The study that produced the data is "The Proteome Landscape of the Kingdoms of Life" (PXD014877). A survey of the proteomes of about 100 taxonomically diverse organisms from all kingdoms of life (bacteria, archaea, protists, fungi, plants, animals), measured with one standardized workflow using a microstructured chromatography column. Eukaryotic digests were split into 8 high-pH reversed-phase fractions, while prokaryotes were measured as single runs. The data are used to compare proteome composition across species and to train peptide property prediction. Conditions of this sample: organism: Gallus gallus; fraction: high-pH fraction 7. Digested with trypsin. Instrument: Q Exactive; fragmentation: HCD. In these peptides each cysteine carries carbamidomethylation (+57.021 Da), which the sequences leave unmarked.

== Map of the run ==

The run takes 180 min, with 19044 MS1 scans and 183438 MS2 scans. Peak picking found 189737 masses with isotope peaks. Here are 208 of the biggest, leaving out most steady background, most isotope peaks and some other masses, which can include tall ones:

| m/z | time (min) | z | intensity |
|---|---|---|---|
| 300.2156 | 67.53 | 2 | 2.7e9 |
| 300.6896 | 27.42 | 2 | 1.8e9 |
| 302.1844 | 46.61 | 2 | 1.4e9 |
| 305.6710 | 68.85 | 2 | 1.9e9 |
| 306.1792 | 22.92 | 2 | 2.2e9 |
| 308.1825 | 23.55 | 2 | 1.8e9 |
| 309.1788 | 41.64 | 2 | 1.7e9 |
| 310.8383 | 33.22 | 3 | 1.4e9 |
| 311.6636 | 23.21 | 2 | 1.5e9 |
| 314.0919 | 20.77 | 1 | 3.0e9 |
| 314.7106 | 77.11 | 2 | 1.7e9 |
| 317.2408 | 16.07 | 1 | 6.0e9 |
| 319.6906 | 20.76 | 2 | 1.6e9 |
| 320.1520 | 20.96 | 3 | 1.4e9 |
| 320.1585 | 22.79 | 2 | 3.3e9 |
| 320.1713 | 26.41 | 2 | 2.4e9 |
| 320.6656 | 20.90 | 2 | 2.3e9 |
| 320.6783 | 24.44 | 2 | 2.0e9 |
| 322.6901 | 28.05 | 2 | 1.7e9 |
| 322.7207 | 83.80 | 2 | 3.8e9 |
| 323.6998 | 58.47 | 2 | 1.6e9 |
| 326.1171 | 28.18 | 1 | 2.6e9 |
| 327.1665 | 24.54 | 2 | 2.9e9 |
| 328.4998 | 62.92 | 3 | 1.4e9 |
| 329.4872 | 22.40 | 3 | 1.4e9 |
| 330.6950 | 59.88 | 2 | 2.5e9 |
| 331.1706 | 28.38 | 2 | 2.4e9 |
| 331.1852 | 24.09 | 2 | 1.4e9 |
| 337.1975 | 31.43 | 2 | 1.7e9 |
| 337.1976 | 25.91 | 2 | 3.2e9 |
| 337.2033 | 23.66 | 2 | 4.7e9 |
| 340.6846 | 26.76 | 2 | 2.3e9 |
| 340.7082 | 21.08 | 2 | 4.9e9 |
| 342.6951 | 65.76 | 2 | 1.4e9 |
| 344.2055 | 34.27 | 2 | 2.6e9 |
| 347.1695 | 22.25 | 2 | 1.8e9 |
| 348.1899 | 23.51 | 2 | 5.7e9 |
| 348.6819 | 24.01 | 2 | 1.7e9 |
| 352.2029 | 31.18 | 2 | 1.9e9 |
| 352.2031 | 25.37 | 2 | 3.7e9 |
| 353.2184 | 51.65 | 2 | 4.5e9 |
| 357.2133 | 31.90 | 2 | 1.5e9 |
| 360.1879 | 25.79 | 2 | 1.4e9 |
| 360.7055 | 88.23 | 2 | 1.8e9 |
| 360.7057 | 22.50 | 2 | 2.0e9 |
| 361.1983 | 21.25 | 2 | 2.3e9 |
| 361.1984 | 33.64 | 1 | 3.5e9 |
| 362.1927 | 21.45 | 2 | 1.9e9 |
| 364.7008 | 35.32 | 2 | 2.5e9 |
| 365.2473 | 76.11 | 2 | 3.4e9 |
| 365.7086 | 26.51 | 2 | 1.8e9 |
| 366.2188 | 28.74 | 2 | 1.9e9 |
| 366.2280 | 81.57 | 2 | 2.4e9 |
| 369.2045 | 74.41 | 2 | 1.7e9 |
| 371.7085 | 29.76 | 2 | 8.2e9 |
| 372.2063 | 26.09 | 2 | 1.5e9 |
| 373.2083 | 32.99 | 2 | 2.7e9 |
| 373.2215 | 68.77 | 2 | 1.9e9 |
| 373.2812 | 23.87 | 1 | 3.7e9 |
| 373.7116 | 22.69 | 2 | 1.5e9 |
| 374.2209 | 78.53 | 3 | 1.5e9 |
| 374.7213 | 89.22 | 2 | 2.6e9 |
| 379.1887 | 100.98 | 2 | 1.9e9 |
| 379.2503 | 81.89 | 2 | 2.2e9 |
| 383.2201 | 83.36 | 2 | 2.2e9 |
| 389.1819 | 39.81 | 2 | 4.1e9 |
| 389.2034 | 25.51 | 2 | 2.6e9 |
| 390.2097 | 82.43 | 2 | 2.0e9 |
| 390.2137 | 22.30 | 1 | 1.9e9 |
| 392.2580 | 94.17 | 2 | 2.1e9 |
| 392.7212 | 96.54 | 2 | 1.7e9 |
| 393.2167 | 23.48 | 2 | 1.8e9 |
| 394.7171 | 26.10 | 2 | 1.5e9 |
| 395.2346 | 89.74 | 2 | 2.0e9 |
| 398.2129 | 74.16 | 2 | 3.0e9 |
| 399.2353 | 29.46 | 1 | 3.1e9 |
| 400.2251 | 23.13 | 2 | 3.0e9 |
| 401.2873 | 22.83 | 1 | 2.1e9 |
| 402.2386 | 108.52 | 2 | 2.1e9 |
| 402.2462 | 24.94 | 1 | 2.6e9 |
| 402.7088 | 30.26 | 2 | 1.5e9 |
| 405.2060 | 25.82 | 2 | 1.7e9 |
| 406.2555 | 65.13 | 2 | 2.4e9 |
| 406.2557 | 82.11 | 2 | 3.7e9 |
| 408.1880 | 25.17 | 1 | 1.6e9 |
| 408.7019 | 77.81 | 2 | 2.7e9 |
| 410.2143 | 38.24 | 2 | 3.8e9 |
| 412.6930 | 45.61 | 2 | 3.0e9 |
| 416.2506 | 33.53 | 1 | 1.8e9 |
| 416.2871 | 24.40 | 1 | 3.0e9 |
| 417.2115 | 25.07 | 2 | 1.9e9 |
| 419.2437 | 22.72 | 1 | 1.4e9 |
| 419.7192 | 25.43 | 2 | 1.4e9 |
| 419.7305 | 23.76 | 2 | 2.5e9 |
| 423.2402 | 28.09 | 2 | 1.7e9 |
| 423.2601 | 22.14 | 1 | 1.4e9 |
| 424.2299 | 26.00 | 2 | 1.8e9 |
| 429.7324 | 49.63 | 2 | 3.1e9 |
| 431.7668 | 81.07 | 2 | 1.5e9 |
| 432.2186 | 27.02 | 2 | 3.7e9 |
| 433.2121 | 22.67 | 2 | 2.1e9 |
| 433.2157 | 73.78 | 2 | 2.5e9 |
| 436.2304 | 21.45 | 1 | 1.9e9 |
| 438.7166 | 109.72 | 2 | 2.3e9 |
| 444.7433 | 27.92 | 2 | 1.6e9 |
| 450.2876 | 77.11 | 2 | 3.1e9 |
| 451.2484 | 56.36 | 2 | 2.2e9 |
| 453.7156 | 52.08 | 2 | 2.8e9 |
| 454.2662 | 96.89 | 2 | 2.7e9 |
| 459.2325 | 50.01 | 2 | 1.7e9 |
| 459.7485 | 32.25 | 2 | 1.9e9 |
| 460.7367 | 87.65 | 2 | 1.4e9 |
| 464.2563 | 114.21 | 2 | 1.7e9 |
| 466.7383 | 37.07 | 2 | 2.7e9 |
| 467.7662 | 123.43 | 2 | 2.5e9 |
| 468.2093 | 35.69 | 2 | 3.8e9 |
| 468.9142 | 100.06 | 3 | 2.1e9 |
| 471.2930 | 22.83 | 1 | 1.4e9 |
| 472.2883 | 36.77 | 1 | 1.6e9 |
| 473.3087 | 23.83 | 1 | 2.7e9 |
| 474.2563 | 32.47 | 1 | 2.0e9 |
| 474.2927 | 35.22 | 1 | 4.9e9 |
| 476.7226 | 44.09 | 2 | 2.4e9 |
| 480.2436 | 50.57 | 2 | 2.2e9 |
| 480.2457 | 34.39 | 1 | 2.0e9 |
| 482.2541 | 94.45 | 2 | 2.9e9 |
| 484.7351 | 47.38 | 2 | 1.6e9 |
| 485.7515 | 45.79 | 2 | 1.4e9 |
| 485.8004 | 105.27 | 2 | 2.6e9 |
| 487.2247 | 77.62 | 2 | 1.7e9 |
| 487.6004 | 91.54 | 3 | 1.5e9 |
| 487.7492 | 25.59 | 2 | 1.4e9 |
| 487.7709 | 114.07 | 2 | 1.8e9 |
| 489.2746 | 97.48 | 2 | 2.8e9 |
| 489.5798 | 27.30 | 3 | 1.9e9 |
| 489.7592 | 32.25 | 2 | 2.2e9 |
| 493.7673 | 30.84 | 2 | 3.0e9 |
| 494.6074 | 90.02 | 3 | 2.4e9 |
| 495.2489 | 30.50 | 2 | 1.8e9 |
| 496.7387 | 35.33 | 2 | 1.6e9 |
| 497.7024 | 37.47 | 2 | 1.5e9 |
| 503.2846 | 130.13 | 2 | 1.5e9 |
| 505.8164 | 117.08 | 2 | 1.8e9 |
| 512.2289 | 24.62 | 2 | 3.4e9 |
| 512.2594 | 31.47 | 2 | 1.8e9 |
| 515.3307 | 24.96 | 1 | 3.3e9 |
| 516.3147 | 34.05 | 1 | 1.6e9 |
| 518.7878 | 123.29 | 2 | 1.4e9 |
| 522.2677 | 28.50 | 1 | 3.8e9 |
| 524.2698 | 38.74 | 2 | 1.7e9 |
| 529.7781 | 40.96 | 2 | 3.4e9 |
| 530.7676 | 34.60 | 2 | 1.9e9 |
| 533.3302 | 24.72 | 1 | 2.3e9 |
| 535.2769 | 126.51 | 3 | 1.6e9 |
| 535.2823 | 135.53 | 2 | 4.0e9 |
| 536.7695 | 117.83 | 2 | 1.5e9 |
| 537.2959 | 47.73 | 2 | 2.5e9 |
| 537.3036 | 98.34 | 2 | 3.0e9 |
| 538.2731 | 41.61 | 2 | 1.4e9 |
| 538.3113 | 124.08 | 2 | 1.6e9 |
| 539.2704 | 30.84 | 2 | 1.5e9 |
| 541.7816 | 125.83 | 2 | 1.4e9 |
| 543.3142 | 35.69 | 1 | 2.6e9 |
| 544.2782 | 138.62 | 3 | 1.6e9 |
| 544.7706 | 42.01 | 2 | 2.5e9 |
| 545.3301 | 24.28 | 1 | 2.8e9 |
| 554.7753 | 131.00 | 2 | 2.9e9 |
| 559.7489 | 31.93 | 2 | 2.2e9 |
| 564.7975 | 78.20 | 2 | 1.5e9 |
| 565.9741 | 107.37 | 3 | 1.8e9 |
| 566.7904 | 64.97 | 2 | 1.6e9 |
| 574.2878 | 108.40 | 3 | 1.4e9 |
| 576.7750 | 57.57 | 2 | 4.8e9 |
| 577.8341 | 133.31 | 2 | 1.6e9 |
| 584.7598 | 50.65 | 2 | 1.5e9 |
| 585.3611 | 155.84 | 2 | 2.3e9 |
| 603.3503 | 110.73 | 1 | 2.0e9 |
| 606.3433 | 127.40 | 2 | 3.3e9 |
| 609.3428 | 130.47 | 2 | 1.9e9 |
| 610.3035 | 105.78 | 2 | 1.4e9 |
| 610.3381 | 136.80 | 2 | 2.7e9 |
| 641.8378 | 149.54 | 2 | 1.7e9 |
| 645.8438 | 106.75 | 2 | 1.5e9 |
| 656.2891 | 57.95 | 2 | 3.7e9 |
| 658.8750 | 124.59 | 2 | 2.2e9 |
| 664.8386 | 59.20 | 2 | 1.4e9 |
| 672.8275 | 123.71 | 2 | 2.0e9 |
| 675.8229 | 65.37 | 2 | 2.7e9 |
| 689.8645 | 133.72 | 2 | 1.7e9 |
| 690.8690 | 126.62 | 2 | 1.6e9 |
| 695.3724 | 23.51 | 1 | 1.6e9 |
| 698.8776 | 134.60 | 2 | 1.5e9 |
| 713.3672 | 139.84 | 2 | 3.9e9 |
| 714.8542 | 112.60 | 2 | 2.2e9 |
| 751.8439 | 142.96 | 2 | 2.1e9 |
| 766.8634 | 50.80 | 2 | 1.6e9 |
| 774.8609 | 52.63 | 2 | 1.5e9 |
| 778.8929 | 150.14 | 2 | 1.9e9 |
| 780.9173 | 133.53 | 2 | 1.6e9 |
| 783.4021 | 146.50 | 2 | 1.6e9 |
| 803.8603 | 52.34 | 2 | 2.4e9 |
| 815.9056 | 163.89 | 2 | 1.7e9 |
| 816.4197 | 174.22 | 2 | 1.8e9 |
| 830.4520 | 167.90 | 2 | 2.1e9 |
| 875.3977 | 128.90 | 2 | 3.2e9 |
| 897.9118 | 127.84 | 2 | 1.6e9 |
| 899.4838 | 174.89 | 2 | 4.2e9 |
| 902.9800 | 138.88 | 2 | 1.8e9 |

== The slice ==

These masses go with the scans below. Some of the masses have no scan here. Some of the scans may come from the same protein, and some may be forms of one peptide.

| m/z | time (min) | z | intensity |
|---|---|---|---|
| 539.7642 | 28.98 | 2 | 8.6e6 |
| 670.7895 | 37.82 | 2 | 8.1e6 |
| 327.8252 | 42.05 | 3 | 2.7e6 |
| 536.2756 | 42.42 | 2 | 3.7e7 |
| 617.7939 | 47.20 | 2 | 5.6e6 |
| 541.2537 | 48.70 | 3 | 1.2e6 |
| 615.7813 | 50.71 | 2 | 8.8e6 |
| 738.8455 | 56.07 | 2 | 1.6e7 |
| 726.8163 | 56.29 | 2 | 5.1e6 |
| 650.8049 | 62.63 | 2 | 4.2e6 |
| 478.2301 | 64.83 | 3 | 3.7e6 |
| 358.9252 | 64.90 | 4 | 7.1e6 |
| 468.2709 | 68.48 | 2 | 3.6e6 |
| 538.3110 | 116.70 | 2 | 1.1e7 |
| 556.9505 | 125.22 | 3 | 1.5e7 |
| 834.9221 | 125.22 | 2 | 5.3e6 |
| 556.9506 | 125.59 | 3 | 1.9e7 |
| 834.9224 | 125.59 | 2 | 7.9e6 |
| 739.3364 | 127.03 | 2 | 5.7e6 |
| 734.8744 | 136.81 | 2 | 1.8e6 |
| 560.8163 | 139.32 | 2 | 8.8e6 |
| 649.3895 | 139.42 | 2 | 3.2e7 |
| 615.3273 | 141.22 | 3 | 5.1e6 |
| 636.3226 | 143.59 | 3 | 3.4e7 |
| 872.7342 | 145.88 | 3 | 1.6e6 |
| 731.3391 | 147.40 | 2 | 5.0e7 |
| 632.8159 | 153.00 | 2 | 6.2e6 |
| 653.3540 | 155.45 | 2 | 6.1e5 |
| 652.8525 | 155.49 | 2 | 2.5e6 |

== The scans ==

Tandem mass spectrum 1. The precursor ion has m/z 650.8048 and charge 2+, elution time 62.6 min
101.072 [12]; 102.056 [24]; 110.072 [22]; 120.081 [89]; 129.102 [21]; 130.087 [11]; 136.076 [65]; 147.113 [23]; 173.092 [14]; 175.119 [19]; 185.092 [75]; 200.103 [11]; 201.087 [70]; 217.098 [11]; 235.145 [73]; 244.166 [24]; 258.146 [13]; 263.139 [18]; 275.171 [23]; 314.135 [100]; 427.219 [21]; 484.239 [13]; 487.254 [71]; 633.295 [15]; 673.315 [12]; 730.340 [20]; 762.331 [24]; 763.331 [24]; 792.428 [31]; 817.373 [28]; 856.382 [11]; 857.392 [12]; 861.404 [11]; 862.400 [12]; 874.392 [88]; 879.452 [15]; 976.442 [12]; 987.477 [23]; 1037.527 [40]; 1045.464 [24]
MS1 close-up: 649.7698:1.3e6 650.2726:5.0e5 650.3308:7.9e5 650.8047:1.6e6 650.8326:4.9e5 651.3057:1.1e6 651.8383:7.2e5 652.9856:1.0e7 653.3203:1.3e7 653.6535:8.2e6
Ion assignments: 101.072 is immonium Q, 102.056 is immonium E, 129.102 is y1-H2O, 130.087 is y1-NH3, 147.113 is y1, 173.092 is int. AE-CO, 185.092 is b2, 201.087 is int. AE, 258.146 is y2-NH3, 275.171 is y2, 314.135 is b3, 427.219 is b4, 484.239 is b5, 487.254 is y4, 673.315 is y6, 730.340 is y7, 817.373 is y8, 856.382 is y9-H2O, 857.392 is y9-H2O isotope, 874.392 is y9, 987.477 is y10
Best hit: [+42.0106]-AAELGSGGEPDQK
Certainty: high, 99%

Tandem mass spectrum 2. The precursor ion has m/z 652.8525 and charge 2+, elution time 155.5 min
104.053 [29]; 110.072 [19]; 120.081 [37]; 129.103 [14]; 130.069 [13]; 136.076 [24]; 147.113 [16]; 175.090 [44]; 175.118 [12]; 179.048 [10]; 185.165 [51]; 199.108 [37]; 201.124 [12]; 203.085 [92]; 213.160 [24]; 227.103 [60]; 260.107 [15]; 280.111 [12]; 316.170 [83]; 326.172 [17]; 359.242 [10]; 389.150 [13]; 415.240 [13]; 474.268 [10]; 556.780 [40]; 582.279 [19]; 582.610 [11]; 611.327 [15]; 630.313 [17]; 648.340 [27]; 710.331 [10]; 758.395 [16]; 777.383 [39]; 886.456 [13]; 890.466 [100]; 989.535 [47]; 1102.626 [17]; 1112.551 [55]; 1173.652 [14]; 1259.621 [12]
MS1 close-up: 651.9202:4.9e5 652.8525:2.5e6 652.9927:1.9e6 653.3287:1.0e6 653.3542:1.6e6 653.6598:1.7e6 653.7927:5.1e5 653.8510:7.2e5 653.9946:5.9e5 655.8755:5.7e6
Ion assignments: 104.053 is immonium M, 129.103 is y1-H2O, 147.113 is y1, 175.090 is a2, 203.085 is b2, 260.107 is int. MQ, 316.170 is b3, 389.150 is int. EMQ, 415.240 is b4, 648.340 is y5, 777.383 is y6, 890.466 is y7, 989.535 is y8, 1102.626 is y9, 1173.652 is y10
Best hit: MALVLEMQELK
Certainty: high, 99%
Further peaks fit a co-eluting peptide: LVPEVCFPEQFHDALR (3+, m/z 652.99): 175.118 is y1, 213.160 is b2, 359.242 is y3, 474.268 is y4, 611.327 is y5, 758.395 is y6, 886.456 is y7, 1112.551 is y9, 1259.621 is y10

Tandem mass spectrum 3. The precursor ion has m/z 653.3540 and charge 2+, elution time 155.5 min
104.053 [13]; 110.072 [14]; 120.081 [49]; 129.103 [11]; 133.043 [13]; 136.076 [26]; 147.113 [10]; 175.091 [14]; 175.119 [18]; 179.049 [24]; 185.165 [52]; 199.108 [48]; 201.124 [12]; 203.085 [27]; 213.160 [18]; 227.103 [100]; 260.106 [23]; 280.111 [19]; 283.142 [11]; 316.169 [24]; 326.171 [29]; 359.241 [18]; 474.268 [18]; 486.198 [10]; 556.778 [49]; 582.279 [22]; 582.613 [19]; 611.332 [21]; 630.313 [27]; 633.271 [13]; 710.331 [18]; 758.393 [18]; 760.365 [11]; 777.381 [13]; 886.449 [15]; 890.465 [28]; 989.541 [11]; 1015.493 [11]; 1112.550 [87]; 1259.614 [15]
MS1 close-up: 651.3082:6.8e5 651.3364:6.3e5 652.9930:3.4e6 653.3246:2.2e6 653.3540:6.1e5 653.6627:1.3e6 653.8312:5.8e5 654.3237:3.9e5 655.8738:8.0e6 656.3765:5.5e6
Ion assignments: 104.053 is immonium M, 129.103 is y1-H2O, 147.113 is y1, 175.091 is a2, 203.085 is b2, 316.169 is b3, 777.381 is y6, 890.465 is y7, 989.541 is y8
Best hit: MALVLEMQELK isolated at M+1
Certainty: fairly high, 90%

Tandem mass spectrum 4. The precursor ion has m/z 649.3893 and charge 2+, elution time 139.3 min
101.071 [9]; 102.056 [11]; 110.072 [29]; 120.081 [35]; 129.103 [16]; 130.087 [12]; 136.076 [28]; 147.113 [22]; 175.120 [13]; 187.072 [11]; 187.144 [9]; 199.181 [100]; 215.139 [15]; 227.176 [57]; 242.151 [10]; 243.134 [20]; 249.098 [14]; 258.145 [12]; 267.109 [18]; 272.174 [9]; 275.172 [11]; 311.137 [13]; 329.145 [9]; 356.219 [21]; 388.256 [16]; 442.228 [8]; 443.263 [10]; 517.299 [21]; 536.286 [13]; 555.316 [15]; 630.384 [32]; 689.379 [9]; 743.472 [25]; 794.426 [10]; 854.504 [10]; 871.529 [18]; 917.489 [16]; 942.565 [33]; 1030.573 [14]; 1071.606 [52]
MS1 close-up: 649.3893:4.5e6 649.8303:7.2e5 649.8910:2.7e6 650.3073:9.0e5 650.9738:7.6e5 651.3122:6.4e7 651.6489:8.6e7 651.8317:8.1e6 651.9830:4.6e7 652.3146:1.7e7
Ion assignments: 101.071 is immonium Q, 102.056 is immonium E, 129.103 is y1-H2O, 130.087 is y1-NH3, 147.113 is y1, 199.181 is a2, 215.139 is int. LE-CO, 227.176 is b2, 242.151 is int. QI, 243.134 is int. LE, 258.145 is y2-NH3, 275.172 is y2, 311.137 is int. EAQ-H2O, 329.145 is int. EAQ, 356.219 is b3, 388.256 is y3, 442.228 is int. LEAQ, 517.299 is y4, 555.316 is b5, 630.384 is y5, 743.472 is y6, 854.504 is y7-NH3, 871.529 is y7, 942.565 is y8, 1071.606 is y9
Best hit: LLEAQILELQK
Certainty: high, 99%

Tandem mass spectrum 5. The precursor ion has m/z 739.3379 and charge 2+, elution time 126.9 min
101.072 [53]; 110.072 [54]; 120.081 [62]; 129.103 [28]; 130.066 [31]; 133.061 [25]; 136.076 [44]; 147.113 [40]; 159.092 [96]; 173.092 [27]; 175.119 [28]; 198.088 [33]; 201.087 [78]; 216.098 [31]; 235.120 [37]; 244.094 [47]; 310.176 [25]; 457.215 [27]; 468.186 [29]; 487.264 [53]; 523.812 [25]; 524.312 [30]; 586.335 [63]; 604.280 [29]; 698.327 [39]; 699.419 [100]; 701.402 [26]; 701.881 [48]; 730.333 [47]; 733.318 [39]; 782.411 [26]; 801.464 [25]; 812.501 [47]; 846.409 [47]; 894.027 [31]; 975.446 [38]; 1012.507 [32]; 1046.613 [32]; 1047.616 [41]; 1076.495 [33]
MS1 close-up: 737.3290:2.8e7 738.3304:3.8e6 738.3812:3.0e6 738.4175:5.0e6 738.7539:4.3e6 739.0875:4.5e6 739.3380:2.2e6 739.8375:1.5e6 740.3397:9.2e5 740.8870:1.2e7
Ion assignments: 101.072 is a1, 120.081 is immonium F, 129.103 is y1-H2O, 136.076 is immonium Y, 147.113 is y1, 159.092 is immonium W, 198.088 is b2-H2O, 216.098 is b2, 310.176 is y2, 457.215 is y3, 604.280 is y4, 730.333 is prec-H2O++, 733.318 is y5, 782.411 is y6-CH4SO, 846.409 is y6, 975.446 is y7, 1076.495 is y8
Best hit: QSWTEIEFM[+15.9949]YK
Certainty: high, 99%

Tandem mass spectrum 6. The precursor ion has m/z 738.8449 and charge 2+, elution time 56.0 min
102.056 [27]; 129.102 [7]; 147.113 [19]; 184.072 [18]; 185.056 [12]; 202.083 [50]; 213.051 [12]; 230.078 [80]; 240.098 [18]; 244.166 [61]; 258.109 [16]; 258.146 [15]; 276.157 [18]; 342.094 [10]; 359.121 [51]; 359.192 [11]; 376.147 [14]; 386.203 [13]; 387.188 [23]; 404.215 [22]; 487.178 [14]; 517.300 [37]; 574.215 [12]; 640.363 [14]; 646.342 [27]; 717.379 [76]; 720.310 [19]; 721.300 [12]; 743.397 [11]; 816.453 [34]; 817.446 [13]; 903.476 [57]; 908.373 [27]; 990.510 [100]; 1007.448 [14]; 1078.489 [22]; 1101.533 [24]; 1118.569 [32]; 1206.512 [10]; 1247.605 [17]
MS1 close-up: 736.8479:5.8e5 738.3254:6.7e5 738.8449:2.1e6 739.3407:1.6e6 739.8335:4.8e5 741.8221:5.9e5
Ion assignments: 102.056 is immonium E, 129.102 is y1-H2O, 147.113 is y1, 202.083 is a2, 213.051 is b2-NH3, 230.078 is b2, 240.098 is int. EQ-H2O, 258.109 is int. EQ, 258.146 is y2-H2O, 276.157 is y2, 342.094 is b3-NH3, 359.121 is b3, 359.192 is y6++, 386.203 is y3-H2O, 387.188 is y3-NH3, 404.215 is y3, 487.178 is b4, 517.300 is y4, 574.215 is b5, 646.342 is y5, 717.379 is y6, 816.453 is y7, 903.476 is y8, 990.510 is y9, 1101.533 is y10-NH3, 1118.569 is y10, 1247.605 is y11
Best hit: NDEQSSVAELQEK
Certainty: high, 99%

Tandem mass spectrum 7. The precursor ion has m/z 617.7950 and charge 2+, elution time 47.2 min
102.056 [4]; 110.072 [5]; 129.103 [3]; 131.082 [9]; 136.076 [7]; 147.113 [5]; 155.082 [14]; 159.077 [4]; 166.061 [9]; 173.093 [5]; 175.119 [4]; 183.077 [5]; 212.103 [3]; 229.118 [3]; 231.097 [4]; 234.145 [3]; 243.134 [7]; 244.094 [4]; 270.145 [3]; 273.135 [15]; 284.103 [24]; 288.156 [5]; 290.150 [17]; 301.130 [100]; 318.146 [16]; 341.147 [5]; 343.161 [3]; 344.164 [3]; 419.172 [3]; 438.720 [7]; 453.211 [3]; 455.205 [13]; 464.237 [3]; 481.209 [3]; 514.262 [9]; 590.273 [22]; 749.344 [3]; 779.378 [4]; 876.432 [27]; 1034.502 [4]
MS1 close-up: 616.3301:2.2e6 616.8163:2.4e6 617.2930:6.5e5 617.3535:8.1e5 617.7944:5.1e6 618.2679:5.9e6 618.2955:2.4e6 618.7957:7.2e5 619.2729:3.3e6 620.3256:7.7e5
Ion assignments: 102.056 is a1, 129.103 is y1-H2O, 147.113 is y1, 173.093 is a2, 183.077 is b2-H2O, 234.145 is y2, 341.147 is b4-H2O, 438.720 is y8++, 464.237 is y4, 779.378 is y7, 876.432 is y8, 1034.502 is y10
Best hit: EAGTPSLDTESK
Certainty: high, 99%

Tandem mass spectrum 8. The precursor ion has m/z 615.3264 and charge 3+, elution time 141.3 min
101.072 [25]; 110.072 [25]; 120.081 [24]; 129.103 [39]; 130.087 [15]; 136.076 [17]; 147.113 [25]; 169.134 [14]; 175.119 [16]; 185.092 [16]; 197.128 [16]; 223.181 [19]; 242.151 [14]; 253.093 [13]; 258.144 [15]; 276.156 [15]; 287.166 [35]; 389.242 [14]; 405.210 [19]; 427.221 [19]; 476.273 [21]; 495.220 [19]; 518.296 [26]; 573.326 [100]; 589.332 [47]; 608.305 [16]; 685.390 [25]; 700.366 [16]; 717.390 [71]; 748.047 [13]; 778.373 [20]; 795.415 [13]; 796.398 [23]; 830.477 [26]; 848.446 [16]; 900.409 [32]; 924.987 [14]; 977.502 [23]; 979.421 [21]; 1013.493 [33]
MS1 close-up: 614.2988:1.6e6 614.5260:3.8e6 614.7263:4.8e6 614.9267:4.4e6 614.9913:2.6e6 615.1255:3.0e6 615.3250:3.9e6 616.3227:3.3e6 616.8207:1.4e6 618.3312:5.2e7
Ion assignments: 101.072 is immonium Q, 175.119 is y1, 405.210 is y3, 518.296 is y4, 589.332 is y5, 700.366 is y6-NH3, 717.390 is y6, 830.477 is y7, 900.409 is b10, 1013.493 is b11
Best hit: SKPATGGADDIIQALTER isolated at M+1
Certainty: fairly high, 90%

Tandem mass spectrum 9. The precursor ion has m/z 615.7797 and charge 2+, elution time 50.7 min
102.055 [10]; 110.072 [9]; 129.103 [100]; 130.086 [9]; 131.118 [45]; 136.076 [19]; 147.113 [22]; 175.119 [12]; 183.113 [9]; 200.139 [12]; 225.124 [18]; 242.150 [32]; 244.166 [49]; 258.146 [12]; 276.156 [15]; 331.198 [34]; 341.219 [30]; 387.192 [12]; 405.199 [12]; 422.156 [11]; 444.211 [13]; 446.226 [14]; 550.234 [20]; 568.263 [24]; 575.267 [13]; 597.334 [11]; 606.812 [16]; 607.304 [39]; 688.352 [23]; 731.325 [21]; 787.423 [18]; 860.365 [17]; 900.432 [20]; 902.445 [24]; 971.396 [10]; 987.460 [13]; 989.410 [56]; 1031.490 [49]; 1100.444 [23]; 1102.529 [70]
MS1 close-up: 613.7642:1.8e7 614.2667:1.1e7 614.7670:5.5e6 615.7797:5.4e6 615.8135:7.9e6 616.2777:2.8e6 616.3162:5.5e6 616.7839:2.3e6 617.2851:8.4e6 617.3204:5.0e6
Ion assignments: 102.055 is immonium E, 129.103 is y1-H2O, 130.086 is y1-NH3, 136.076 is immonium Y, 147.113 is y1, 225.124 is b2-NH3, 242.150 is b2, 258.146 is y2-H2O, 276.156 is y2, 387.192 is y3-H2O, 405.199 is y3, 422.156 is int. EEY, 550.234 is y8-H2O++, 568.263 is y4, 731.325 is y5, 860.365 is y6, 971.396 is y7-H2O, 989.410 is y7, 1100.444 is y8-NH3
Best hit: LQEEYYEEK
Certainty: high, 99%
Further peaks fit a co-eluting peptide: KAEDVLEDSPK (2+, m/z 615.81): 200.139 is b2, 244.166 is y2, 331.198 is y3, 444.211 is b4, 446.226 is y4, 575.267 is y5, 688.352 is y6, 787.423 is y7, 900.432 is b8, 902.445 is y8, 987.460 is b9, 1031.490 is y9, 1102.529 is y10

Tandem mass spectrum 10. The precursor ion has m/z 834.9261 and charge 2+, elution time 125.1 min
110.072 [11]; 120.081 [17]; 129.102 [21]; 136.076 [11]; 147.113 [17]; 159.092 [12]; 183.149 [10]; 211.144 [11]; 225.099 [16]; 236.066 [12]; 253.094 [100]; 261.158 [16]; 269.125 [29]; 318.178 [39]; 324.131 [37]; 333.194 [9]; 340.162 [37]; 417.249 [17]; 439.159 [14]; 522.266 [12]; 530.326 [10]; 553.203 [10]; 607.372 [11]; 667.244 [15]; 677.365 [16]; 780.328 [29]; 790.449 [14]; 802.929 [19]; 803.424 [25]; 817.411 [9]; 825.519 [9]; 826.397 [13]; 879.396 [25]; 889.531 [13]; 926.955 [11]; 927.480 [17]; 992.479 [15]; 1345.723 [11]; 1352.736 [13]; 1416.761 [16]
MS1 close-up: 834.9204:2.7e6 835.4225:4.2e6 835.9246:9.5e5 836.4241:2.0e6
Ion assignments: 110.072 is immonium H, 129.102 is y1-H2O, 147.113 is y1, 225.099 is a2, 253.094 is b2, 261.158 is y2, 318.178 is y3, 324.131 is b3, 417.249 is y4, 439.159 is b4, 530.326 is y5, 553.203 is b5, 667.244 is b6, 677.365 is y6, 780.328 is b7, 790.449 is y7, 802.929 is prec-CH4SO++, 803.424 is prec-CH4SO++ isotope, 825.519 is y8-CH4SO, 879.396 is b8, 889.531 is y8, 992.479 is b9, 1345.723 is y12, 1416.761 is y13
Best hit: DHADNNIVIM[+15.9949]LVGNK
Certainty: high, 99%

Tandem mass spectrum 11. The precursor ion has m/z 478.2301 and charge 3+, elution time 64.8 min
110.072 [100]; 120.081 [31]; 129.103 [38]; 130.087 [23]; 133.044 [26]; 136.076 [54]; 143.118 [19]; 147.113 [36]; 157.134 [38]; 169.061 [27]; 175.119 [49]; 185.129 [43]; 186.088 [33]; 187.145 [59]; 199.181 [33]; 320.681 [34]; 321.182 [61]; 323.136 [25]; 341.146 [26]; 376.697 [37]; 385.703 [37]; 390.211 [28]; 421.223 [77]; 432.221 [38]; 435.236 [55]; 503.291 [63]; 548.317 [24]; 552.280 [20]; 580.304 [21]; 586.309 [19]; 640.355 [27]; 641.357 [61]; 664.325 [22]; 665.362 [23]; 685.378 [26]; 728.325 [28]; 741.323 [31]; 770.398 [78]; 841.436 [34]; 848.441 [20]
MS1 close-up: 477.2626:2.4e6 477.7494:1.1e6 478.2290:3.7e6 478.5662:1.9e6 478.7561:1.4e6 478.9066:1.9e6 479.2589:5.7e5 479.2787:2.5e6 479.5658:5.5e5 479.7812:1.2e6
Ion assignments: 110.072 is immonium H, 133.044 is a1, 136.076 is immonium Y, 175.119 is y1, 435.236 is y3, 548.317 is y4, 586.309 is y9++, 685.378 is y5, 848.441 is y6
Best hit: CTSVHYHLPYR
Certainty: high, 99%

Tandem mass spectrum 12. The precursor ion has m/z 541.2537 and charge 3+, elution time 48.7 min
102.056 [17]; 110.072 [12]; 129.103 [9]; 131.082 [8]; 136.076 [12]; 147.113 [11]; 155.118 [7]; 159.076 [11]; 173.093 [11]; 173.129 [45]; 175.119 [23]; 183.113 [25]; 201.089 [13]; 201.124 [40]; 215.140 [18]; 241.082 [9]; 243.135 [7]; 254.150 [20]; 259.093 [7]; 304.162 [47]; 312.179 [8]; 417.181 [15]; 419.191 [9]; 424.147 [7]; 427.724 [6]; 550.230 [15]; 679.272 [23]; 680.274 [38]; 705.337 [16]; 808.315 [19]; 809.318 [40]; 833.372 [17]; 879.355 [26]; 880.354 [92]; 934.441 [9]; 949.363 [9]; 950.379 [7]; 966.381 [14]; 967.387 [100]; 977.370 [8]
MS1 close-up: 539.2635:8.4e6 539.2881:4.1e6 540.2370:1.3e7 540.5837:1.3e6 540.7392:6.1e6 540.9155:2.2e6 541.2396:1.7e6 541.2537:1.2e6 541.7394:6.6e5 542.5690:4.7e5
Ion assignments: 102.056 is immonium E, 110.072 is immonium H, 136.076 is immonium Y, 175.119 is y1, 215.140 is a2, 243.135 is b2, 312.179 is y2, 705.337 is y5, 934.441 is y7
Best hit: LEEENATQYTEHR isolated at M+2
Certainty: medium, 65%

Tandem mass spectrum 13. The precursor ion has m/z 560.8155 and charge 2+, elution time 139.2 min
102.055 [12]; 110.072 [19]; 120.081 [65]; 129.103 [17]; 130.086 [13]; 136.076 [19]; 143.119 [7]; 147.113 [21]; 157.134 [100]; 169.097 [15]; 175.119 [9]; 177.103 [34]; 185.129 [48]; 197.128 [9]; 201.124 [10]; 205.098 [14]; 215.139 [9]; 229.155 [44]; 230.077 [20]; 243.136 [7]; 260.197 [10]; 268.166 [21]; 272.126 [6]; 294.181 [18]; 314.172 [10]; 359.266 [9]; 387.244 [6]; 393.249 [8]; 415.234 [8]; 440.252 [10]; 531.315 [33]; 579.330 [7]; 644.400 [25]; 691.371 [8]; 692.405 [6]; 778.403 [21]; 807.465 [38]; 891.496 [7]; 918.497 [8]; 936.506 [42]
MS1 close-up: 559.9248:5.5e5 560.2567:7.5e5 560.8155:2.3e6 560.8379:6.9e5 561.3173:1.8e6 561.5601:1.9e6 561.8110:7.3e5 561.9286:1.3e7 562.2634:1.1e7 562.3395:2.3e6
Ion assignments: 102.055 is immonium E, 129.103 is y1-H2O, 130.086 is y1-NH3, 136.076 is immonium Y, 147.113 is y1, 157.134 is a2, 185.129 is b2, 215.139 is int. LE-CO, 243.136 is int. LE, 260.197 is y2, 272.126 is int. GDV, 314.172 is b3, 359.266 is y3, 531.315 is y5, 644.400 is y6, 807.465 is y7, 918.497 is y8-H2O, 936.506 is y8
Best hit: ALEYLGDVLK
Certainty: high, 99%

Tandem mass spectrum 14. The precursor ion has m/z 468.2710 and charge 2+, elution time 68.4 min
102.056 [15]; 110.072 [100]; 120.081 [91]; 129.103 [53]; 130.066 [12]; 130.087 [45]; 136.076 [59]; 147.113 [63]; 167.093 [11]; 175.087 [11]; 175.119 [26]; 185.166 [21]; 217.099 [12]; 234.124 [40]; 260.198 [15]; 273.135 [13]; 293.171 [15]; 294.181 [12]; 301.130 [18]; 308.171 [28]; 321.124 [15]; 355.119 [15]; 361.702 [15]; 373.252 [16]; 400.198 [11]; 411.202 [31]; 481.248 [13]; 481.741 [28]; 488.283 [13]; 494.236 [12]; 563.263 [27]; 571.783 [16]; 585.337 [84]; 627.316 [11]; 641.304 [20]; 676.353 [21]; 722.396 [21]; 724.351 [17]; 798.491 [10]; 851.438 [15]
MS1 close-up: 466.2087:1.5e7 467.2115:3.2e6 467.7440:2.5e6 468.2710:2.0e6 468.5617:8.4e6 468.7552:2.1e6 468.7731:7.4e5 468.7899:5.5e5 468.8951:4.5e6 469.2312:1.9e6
Ion assignments: 110.072 is immonium H, 129.103 is y1-H2O, 130.087 is y1-NH3, 136.076 is immonium Y, 147.113 is y1, 260.198 is y2, 273.135 is a2, 301.130 is b2, 400.198 is b3, 563.263 is b4, 676.353 is b5
Best hit: HYVYIIK
Certainty: high, 99%
Further peaks fit a co-eluting peptide: NFYQEHPDVVR (3+, m/z 468.56): 175.119 is y1, 488.283 is y4, 585.337 is y5, 722.396 is y6, 851.438 is y7

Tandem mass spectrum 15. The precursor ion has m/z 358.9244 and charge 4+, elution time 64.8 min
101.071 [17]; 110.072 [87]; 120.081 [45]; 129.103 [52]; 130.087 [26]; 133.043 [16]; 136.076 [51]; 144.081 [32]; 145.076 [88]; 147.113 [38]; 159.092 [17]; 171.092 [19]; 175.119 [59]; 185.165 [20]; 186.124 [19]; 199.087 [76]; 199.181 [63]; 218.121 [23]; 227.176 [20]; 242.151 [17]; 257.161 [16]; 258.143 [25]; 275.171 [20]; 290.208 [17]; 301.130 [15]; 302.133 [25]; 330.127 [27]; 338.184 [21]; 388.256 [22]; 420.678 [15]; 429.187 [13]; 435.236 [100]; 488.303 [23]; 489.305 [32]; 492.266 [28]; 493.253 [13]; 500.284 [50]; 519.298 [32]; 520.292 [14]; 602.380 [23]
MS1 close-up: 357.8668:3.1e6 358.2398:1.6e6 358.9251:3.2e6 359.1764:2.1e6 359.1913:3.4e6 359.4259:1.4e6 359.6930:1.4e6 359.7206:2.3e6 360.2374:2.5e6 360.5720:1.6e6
Ion assignments: 110.072 is immonium H, 133.043 is a1, 136.076 is immonium Y, 175.119 is y1, 218.121 is y3++, 338.184 is y2, 435.236 is y3, 493.253 is y7++
Best hit: CTSVHYHLPYR
Certainty: fairly high, 90%

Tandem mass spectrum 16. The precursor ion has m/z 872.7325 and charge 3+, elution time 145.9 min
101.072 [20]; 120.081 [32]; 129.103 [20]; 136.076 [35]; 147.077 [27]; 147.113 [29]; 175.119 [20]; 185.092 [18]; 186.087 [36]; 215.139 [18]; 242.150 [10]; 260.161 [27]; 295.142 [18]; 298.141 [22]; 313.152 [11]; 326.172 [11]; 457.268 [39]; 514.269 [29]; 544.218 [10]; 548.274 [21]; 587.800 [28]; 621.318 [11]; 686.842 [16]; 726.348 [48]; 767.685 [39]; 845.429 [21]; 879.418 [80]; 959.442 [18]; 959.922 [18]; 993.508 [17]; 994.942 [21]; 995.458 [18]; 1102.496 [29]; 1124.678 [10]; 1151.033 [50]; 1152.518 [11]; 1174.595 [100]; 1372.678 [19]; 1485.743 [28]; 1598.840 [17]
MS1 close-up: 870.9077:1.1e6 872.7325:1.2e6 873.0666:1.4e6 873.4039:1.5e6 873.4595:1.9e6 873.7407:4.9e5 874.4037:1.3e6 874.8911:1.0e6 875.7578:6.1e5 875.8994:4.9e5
Ion assignments: 101.072 is immonium Q, 120.081 is immonium F, 129.103 is y1-H2O, 136.076 is immonium Y, 147.077 is y2-NH3++, 147.113 is y1, 295.142 is int. PSQ-H2O, 298.141 is b3-H2O, 313.152 is int. PSQ, 326.172 is int. LPD, 514.269 is y4, 544.218 is int. PSQAC, 726.348 is y6, 767.685 is y20+++, 879.418 is y15++, 959.442 is y16++, 994.942 is y17++, 1102.496 is y19++, 1151.033 is y20++
Best hit: DSIPSQACPPHWDQSALPDFGYK
Certainty: fairly high, 90%

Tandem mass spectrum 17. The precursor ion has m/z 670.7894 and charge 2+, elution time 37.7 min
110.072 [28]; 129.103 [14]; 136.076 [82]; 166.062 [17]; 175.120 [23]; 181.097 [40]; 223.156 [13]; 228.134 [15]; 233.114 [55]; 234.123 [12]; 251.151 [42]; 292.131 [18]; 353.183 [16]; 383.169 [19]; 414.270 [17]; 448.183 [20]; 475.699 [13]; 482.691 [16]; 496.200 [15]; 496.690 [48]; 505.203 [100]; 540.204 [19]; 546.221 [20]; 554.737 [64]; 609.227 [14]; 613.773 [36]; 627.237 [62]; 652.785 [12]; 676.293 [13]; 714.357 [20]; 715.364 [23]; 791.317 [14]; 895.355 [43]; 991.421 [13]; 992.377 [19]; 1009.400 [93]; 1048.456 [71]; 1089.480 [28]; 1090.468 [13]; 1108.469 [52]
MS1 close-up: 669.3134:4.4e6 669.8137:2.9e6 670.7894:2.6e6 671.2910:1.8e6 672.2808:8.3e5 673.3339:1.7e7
Ion assignments: 110.072 is immonium H, 233.114 is y2, 383.169 is int. PGNN, 448.183 is b9++, 496.200 is b10-H2O++, 496.690 is b10-NH3++, 505.203 is b10++, 540.204 is b5, 546.221 is b11-NH3++, 554.737 is b11++, 609.227 is b6-H2O, 627.237 is b6, 895.355 is b9, 992.377 is b10-NH3, 1009.400 is b10, 1090.468 is b11-H2O, 1108.469 is b11
Best hit: SAHDESPGNNVVD
Certainty: fairly high, 85%

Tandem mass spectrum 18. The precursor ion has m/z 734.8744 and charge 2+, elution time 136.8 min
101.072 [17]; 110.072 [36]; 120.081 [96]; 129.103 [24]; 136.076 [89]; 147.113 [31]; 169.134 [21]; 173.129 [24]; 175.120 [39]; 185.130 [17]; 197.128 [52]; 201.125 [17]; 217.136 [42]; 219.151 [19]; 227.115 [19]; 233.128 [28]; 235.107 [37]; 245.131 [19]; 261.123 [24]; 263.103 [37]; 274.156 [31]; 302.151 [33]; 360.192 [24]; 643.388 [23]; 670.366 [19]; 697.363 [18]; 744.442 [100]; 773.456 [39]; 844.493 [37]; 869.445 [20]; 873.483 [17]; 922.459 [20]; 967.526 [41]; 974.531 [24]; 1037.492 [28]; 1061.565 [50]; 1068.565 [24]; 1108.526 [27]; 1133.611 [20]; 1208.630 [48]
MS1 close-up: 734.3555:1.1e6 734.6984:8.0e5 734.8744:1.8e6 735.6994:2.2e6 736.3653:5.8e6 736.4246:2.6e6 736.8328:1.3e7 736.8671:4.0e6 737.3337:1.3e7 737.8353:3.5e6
Ion assignments: 120.081 is immonium F, 136.076 is immonium Y, 175.120 is y1, 233.128 is a2, 261.123 is b2, 360.192 is int. PVY, 744.442 is y6, 873.483 is y7, 974.531 is y8, 1061.565 is y9, 1208.630 is y10
Best hit: YPFSTQ[+0.9840]PPVYLR
Certainty: high, 99%

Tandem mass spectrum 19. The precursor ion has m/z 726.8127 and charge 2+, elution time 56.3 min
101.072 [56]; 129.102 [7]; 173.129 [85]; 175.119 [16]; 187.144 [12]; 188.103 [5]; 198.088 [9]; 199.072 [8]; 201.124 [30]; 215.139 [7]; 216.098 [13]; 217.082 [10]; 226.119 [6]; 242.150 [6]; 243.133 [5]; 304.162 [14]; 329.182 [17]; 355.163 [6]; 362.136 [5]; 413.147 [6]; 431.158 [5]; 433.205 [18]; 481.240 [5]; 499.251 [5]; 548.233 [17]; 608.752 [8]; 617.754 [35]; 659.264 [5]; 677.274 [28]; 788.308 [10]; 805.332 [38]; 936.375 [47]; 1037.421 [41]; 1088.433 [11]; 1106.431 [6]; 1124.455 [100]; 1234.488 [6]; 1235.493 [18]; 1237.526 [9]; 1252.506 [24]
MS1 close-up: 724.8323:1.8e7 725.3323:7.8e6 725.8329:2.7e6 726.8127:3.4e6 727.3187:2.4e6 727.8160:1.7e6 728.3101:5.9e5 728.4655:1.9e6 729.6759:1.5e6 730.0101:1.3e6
Ion assignments: 101.072 is immonium Q, 173.129 is a2, 175.119 is y1, 188.103 is int. QS-CO, 198.088 is int. QS-H2O, 201.124 is b2, 216.098 is int. QS, 242.150 is int. LQ, 304.162 is y2, 329.182 is b3, 433.205 is y3, 499.251 is b5-H2O, 548.233 is y4, 617.754 is y10-H2O++, 659.264 is y5-H2O, 677.274 is y5, 788.308 is y6-NH3, 805.332 is y6, 936.375 is y7, 1037.421 is y8, 1124.455 is y9, 1235.493 is y10-NH3, 1252.506 is y10
Best hit: SLQSTMQEDEER
Certainty: fairly high, 90%

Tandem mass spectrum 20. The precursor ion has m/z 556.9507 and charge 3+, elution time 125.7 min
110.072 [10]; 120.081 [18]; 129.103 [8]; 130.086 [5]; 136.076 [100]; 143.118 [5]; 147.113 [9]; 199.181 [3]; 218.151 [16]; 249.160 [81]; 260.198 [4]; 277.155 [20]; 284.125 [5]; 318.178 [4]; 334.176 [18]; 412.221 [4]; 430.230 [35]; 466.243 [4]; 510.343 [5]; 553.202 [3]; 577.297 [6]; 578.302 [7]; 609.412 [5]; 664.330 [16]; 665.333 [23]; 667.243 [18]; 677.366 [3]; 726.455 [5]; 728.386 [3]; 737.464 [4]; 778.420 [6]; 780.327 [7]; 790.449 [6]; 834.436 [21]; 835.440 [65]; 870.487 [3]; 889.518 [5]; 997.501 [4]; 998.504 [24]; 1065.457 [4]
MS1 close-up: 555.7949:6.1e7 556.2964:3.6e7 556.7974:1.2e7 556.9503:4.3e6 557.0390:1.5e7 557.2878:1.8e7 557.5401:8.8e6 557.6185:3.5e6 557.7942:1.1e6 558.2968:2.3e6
The same neutral mass as scan 10, at another charge. Recurring here: that scan's b5, b6, b7, y1, y3, y6, y7 and y8.
Ion assignments: 110.072 is immonium H, 129.103 is y1-H2O, 130.086 is y1-NH3, 147.113 is y1, 318.178 is y3, 553.202 is b5, 667.243 is b6, 677.366 is y6, 726.455 is y7-CH4SO, 780.327 is b7, 790.449 is y7, 889.518 is y8
Best hit: DHADNNIVIM[+15.9949]LVGNK
Certainty: fairly high, 90%
Further peaks fit a co-eluting peptide: IYGISFPDAK (2+, m/z 555.79): 218.151 is y2, 277.155 is b2, 334.176 is b3, 430.230 is y4, 577.297 is y5, 664.330 is y6, 834.436 is y8, 997.501 is y9

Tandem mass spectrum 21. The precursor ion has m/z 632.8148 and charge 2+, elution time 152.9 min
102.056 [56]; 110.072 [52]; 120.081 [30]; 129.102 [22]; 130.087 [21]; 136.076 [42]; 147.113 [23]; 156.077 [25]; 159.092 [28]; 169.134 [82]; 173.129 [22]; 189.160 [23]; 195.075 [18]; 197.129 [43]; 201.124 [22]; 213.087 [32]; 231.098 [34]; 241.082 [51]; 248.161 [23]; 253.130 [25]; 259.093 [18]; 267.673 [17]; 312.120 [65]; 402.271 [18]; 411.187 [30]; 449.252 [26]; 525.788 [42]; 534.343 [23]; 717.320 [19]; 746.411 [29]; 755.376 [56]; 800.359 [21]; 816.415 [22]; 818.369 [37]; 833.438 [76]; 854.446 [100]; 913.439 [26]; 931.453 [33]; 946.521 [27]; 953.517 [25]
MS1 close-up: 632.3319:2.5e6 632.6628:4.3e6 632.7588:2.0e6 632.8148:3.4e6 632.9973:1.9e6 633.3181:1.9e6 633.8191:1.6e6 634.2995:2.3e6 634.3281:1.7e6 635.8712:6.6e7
Ion assignments: 120.081 is immonium F, 129.102 is y1-H2O, 130.087 is y1-NH3, 147.113 is y1, 248.161 is y2, 312.120 is b3, 411.187 is b4, 525.788 is y9++, 755.376 is y6, 854.446 is y7, 953.517 is y8
Best hit: [+42.0106]-GDPVVCSFLTK
Certainty: high, 99%

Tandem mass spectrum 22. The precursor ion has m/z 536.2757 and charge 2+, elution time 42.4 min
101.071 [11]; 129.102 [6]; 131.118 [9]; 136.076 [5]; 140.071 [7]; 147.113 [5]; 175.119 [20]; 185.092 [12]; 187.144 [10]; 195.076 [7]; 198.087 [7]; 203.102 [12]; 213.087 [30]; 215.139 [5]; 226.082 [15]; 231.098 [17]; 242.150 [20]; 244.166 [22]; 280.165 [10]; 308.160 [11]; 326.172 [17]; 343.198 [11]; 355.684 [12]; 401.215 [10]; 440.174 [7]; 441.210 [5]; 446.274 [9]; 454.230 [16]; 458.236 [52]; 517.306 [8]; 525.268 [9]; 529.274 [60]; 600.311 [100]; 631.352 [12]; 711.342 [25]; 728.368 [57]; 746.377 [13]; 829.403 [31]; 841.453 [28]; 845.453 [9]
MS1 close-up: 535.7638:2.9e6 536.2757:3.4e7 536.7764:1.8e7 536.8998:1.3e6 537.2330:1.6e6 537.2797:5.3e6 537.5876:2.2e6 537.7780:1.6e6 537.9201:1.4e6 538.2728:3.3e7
Ion assignments: 101.071 is immonium Q, 175.119 is y1, 187.144 is int. TL-CO, 203.102 is a2, 213.087 is b2-H2O, 215.139 is int. TL, 231.098 is b2, 242.150 is int. LQ, 326.172 is b3-H2O, 343.198 is int. TLQ, 355.684 is y7-H2O++, 401.215 is y3, 441.210 is y4-NH3, 454.230 is b4-H2O, 458.236 is y4, 525.268 is b5-H2O, 529.274 is y5, 600.311 is y6, 711.342 is y7-NH3, 728.368 is y7, 841.453 is y8
Best hit: ETLQAAGPER
Certainty: high, 99%

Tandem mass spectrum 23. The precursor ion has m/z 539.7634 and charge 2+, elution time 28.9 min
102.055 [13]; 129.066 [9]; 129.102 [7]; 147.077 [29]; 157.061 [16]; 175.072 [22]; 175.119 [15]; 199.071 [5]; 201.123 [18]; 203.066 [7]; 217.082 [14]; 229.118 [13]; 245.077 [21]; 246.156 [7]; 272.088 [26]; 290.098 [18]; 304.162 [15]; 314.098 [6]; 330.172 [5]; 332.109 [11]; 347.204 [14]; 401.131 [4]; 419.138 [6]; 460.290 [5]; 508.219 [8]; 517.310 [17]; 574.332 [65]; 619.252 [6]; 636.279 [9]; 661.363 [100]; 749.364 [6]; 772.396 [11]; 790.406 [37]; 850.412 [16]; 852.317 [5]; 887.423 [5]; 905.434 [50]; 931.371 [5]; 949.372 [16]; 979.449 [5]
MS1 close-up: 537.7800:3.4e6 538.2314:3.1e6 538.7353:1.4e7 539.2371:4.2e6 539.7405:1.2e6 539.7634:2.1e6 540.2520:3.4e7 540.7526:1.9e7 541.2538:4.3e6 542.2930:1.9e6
Ion assignments: 102.055 is immonium E, 129.102 is y1-H2O, 201.123 is a2, 229.118 is b2, 508.219 is y4, 619.252 is y5-NH3, 636.279 is y5, 749.364 is y6, 850.412 is y7, 979.449 is y8
Best hit: VETLQCNSK
Certainty: fairly high, 90%

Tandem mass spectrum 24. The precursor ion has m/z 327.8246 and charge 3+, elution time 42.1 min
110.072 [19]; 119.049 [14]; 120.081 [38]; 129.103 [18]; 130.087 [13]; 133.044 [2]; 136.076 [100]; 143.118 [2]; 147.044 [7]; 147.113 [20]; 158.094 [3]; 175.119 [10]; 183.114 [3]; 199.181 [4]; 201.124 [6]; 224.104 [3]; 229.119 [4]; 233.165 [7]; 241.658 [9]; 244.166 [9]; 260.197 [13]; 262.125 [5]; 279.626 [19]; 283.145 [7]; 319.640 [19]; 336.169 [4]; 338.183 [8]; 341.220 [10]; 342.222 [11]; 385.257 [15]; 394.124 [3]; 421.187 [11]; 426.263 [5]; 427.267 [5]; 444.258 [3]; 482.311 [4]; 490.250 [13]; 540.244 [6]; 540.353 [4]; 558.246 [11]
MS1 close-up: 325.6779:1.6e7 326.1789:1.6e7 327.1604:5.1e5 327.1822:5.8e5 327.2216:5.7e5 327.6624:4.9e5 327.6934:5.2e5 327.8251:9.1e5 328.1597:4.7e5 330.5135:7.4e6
Ion assignments: 110.072 is immonium H, 120.081 is immonium F, 129.103 is y1-H2O, 130.087 is y1-NH3, 133.044 is immonium C(cam), 136.076 is immonium Y, 147.113 is y1, 279.626 is y5++, 283.145 is a2, 336.169 is y6++, 421.187 is y4, 558.246 is y5
Best hit: YFLHGGCK
Certainty: high, 98%

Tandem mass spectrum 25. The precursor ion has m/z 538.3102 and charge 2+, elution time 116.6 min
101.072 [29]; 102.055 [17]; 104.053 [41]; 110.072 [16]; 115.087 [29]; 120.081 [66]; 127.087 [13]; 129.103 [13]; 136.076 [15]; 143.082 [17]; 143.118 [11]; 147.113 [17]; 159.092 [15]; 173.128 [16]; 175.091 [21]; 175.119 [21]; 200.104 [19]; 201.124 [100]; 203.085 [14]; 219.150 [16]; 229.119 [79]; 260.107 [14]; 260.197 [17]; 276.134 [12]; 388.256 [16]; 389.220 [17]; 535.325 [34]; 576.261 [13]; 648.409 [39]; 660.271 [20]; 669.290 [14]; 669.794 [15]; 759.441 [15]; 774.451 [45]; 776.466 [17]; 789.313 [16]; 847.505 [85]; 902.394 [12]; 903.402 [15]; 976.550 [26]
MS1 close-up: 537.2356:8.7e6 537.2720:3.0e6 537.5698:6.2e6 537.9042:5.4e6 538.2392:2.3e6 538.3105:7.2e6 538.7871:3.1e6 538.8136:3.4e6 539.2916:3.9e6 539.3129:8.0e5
Ion assignments: 101.072 is immonium Q, 102.055 is immonium E, 120.081 is immonium F, 129.103 is y1-H2O, 147.113 is y1, 200.104 is int. AQ, 201.124 is a2, 229.119 is b2, 260.197 is y2, 276.134 is int. FQ, 388.256 is y3, 389.220 is int. QLF, 535.325 is y4, 648.409 is y5, 759.441 is y6-NH3, 776.466 is y6, 847.505 is y7, 976.550 is y8
Best hit: VEAQLFQLK
Certainty: high, 99%

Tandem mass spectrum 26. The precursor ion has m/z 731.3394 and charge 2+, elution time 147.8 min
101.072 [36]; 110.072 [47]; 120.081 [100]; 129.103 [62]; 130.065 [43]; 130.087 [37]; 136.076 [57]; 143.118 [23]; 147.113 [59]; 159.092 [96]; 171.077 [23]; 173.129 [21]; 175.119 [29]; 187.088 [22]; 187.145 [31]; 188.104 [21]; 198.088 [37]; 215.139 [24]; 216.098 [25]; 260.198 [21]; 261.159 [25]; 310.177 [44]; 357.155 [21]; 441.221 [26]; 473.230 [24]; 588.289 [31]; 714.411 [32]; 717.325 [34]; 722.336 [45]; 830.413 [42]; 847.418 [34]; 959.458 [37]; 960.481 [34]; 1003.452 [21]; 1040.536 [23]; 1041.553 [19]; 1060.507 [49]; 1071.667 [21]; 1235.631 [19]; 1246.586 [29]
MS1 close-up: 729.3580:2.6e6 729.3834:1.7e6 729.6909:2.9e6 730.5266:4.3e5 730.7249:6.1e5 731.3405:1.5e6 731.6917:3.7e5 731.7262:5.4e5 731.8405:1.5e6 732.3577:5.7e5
Compared with scan 5, the neutral mass is about 16.00 Da lighter. The peaks in common include scan 5's b2, y1 and y2. Moved by the same mass: that scan's y3 to 441.221, y4 to 588.289, y5 to 717.325, y6 to 830.413, y7 to 959.458.
Ion assignments: 101.072 is a1, 120.081 is immonium F, 129.103 is y1-H2O, 130.087 is y1-NH3, 136.076 is immonium Y, 147.113 is y1, 159.092 is immonium W, 188.104 is a2, 198.088 is b2-H2O, 216.098 is b2, 310.177 is y2, 441.221 is y3, 588.289 is y4, 717.325 is y5, 722.336 is prec-H2O++, 830.413 is y6, 959.458 is y7, 1003.452 is b8-H2O, 1060.507 is y8, 1246.586 is y9
Best hit: QSWTEIEFMYK
Certainty: high, 99%

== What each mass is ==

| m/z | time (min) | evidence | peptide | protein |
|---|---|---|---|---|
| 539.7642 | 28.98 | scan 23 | VETLQCNSK | GCC2 |
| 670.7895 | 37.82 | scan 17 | SAHDESPGNNVVD | RAB11B |
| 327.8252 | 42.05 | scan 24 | YFLHGGCK | ZC3HAV1 |
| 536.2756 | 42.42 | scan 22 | ETLQAAGPER | ZC3HAV1 |
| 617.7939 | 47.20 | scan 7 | EAGTPSLDTESK | BCL9L |
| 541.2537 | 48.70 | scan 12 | LEEENATQYTEHR isolated at M+2 (uncertain) | GCC2, if the peptide is right |
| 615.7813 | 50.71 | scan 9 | LQEEYYEEK | BCL9L |
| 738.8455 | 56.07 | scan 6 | NDEQSSVAELQEK | GCC2 |
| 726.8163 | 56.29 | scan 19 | SLQSTMQEDEER | GCC2 |
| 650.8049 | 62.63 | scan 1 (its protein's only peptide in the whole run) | [+42.0106]-AAELGSGGEPDQK | SCLT1 (rests on one peptide) |
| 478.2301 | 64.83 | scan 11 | CTSVHYHLPYR | ZC3HAV1 |
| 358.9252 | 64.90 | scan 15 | CTSVHYHLPYR | ZC3HAV1 |
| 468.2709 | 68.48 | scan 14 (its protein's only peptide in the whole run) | HYVYIIK | SH3PXD2B (rests on one peptide) |
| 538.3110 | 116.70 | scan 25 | VEAQLFQLK | GCC2 |
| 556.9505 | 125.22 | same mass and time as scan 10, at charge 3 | DHADNNIVIM[+15.9949]LVGNK | RAB11B |
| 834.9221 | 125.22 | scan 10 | DHADNNIVIM[+15.9949]LVGNK | RAB11B |
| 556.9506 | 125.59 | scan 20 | DHADNNIVIM[+15.9949]LVGNK | RAB11B |
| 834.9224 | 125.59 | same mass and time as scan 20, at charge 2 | DHADNNIVIM[+15.9949]LVGNK | RAB11B |
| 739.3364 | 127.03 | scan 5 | QSWTEIEFM[+15.9949]YK | LMF2 |
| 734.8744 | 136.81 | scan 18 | YPFSTQ[+0.9840]PPVYLR | LMF2 |
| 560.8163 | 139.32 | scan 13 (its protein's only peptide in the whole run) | ALEYLGDVLK | MMS22L (rests on one peptide) |
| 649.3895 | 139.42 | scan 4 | LLEAQILELQK | GCC2 |
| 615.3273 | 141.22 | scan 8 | SKPATGGADDIIQALTER isolated at M+1 | GCC2 |
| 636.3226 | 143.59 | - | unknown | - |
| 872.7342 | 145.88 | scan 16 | DSIPSQACPPHWDQSALPDFGYK | ZC3HAV1 |
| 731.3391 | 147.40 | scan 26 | QSWTEIEFMYK | LMF2 |
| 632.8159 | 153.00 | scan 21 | [+42.0106]-GDPVVCSFLTK | ZC3HAV1 |
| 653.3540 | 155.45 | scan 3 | MALVLEMQELK isolated at M+1 | GCC2 |
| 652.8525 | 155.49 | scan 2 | MALVLEMQELK | GCC2 |

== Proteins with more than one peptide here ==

- Scans 2, 3, 4, 6, 8, 19, 23 and 25: 7 peptides of GRIP and coiled-coil domain containing 2 (GCC2, A0A8V0YKB0). These scans cover residues 62-79, 461-471, 949-961, 1084-1103, 1215-1226 and 1477-1485 of its 1720 residues. Scan 12 may belong here too.
- Scans 5, 18 and 26: 2 peptides of Lipase maturation factor 2 (LMF2, Q5ZKZ9). These scans cover residues 470-480 and 541-552 of its 714 residues.
- Scans 7 and 9: 2 peptides of BCL9 like (BCL9L, A0A8V1A080). These scans cover residues 151-162 and 569-577 of its 1573 residues.
- Scans 10, 17 and 20: 2 peptides of small monomeric GTPase (RAB11B, Q5F3R8). These scans cover residues 111-125 and 185-197 of its 218 residues.
- Scans 11, 15, 16, 21, 22 and 24: 5 peptides of Zinc finger CCCH-type containing, antiviral 1 (ZC3HAV1, A0A8V0ZRG1). These scans cover residues 2-12, 39-48, 167-174, 333-343 and 504-526 of its 714 residues.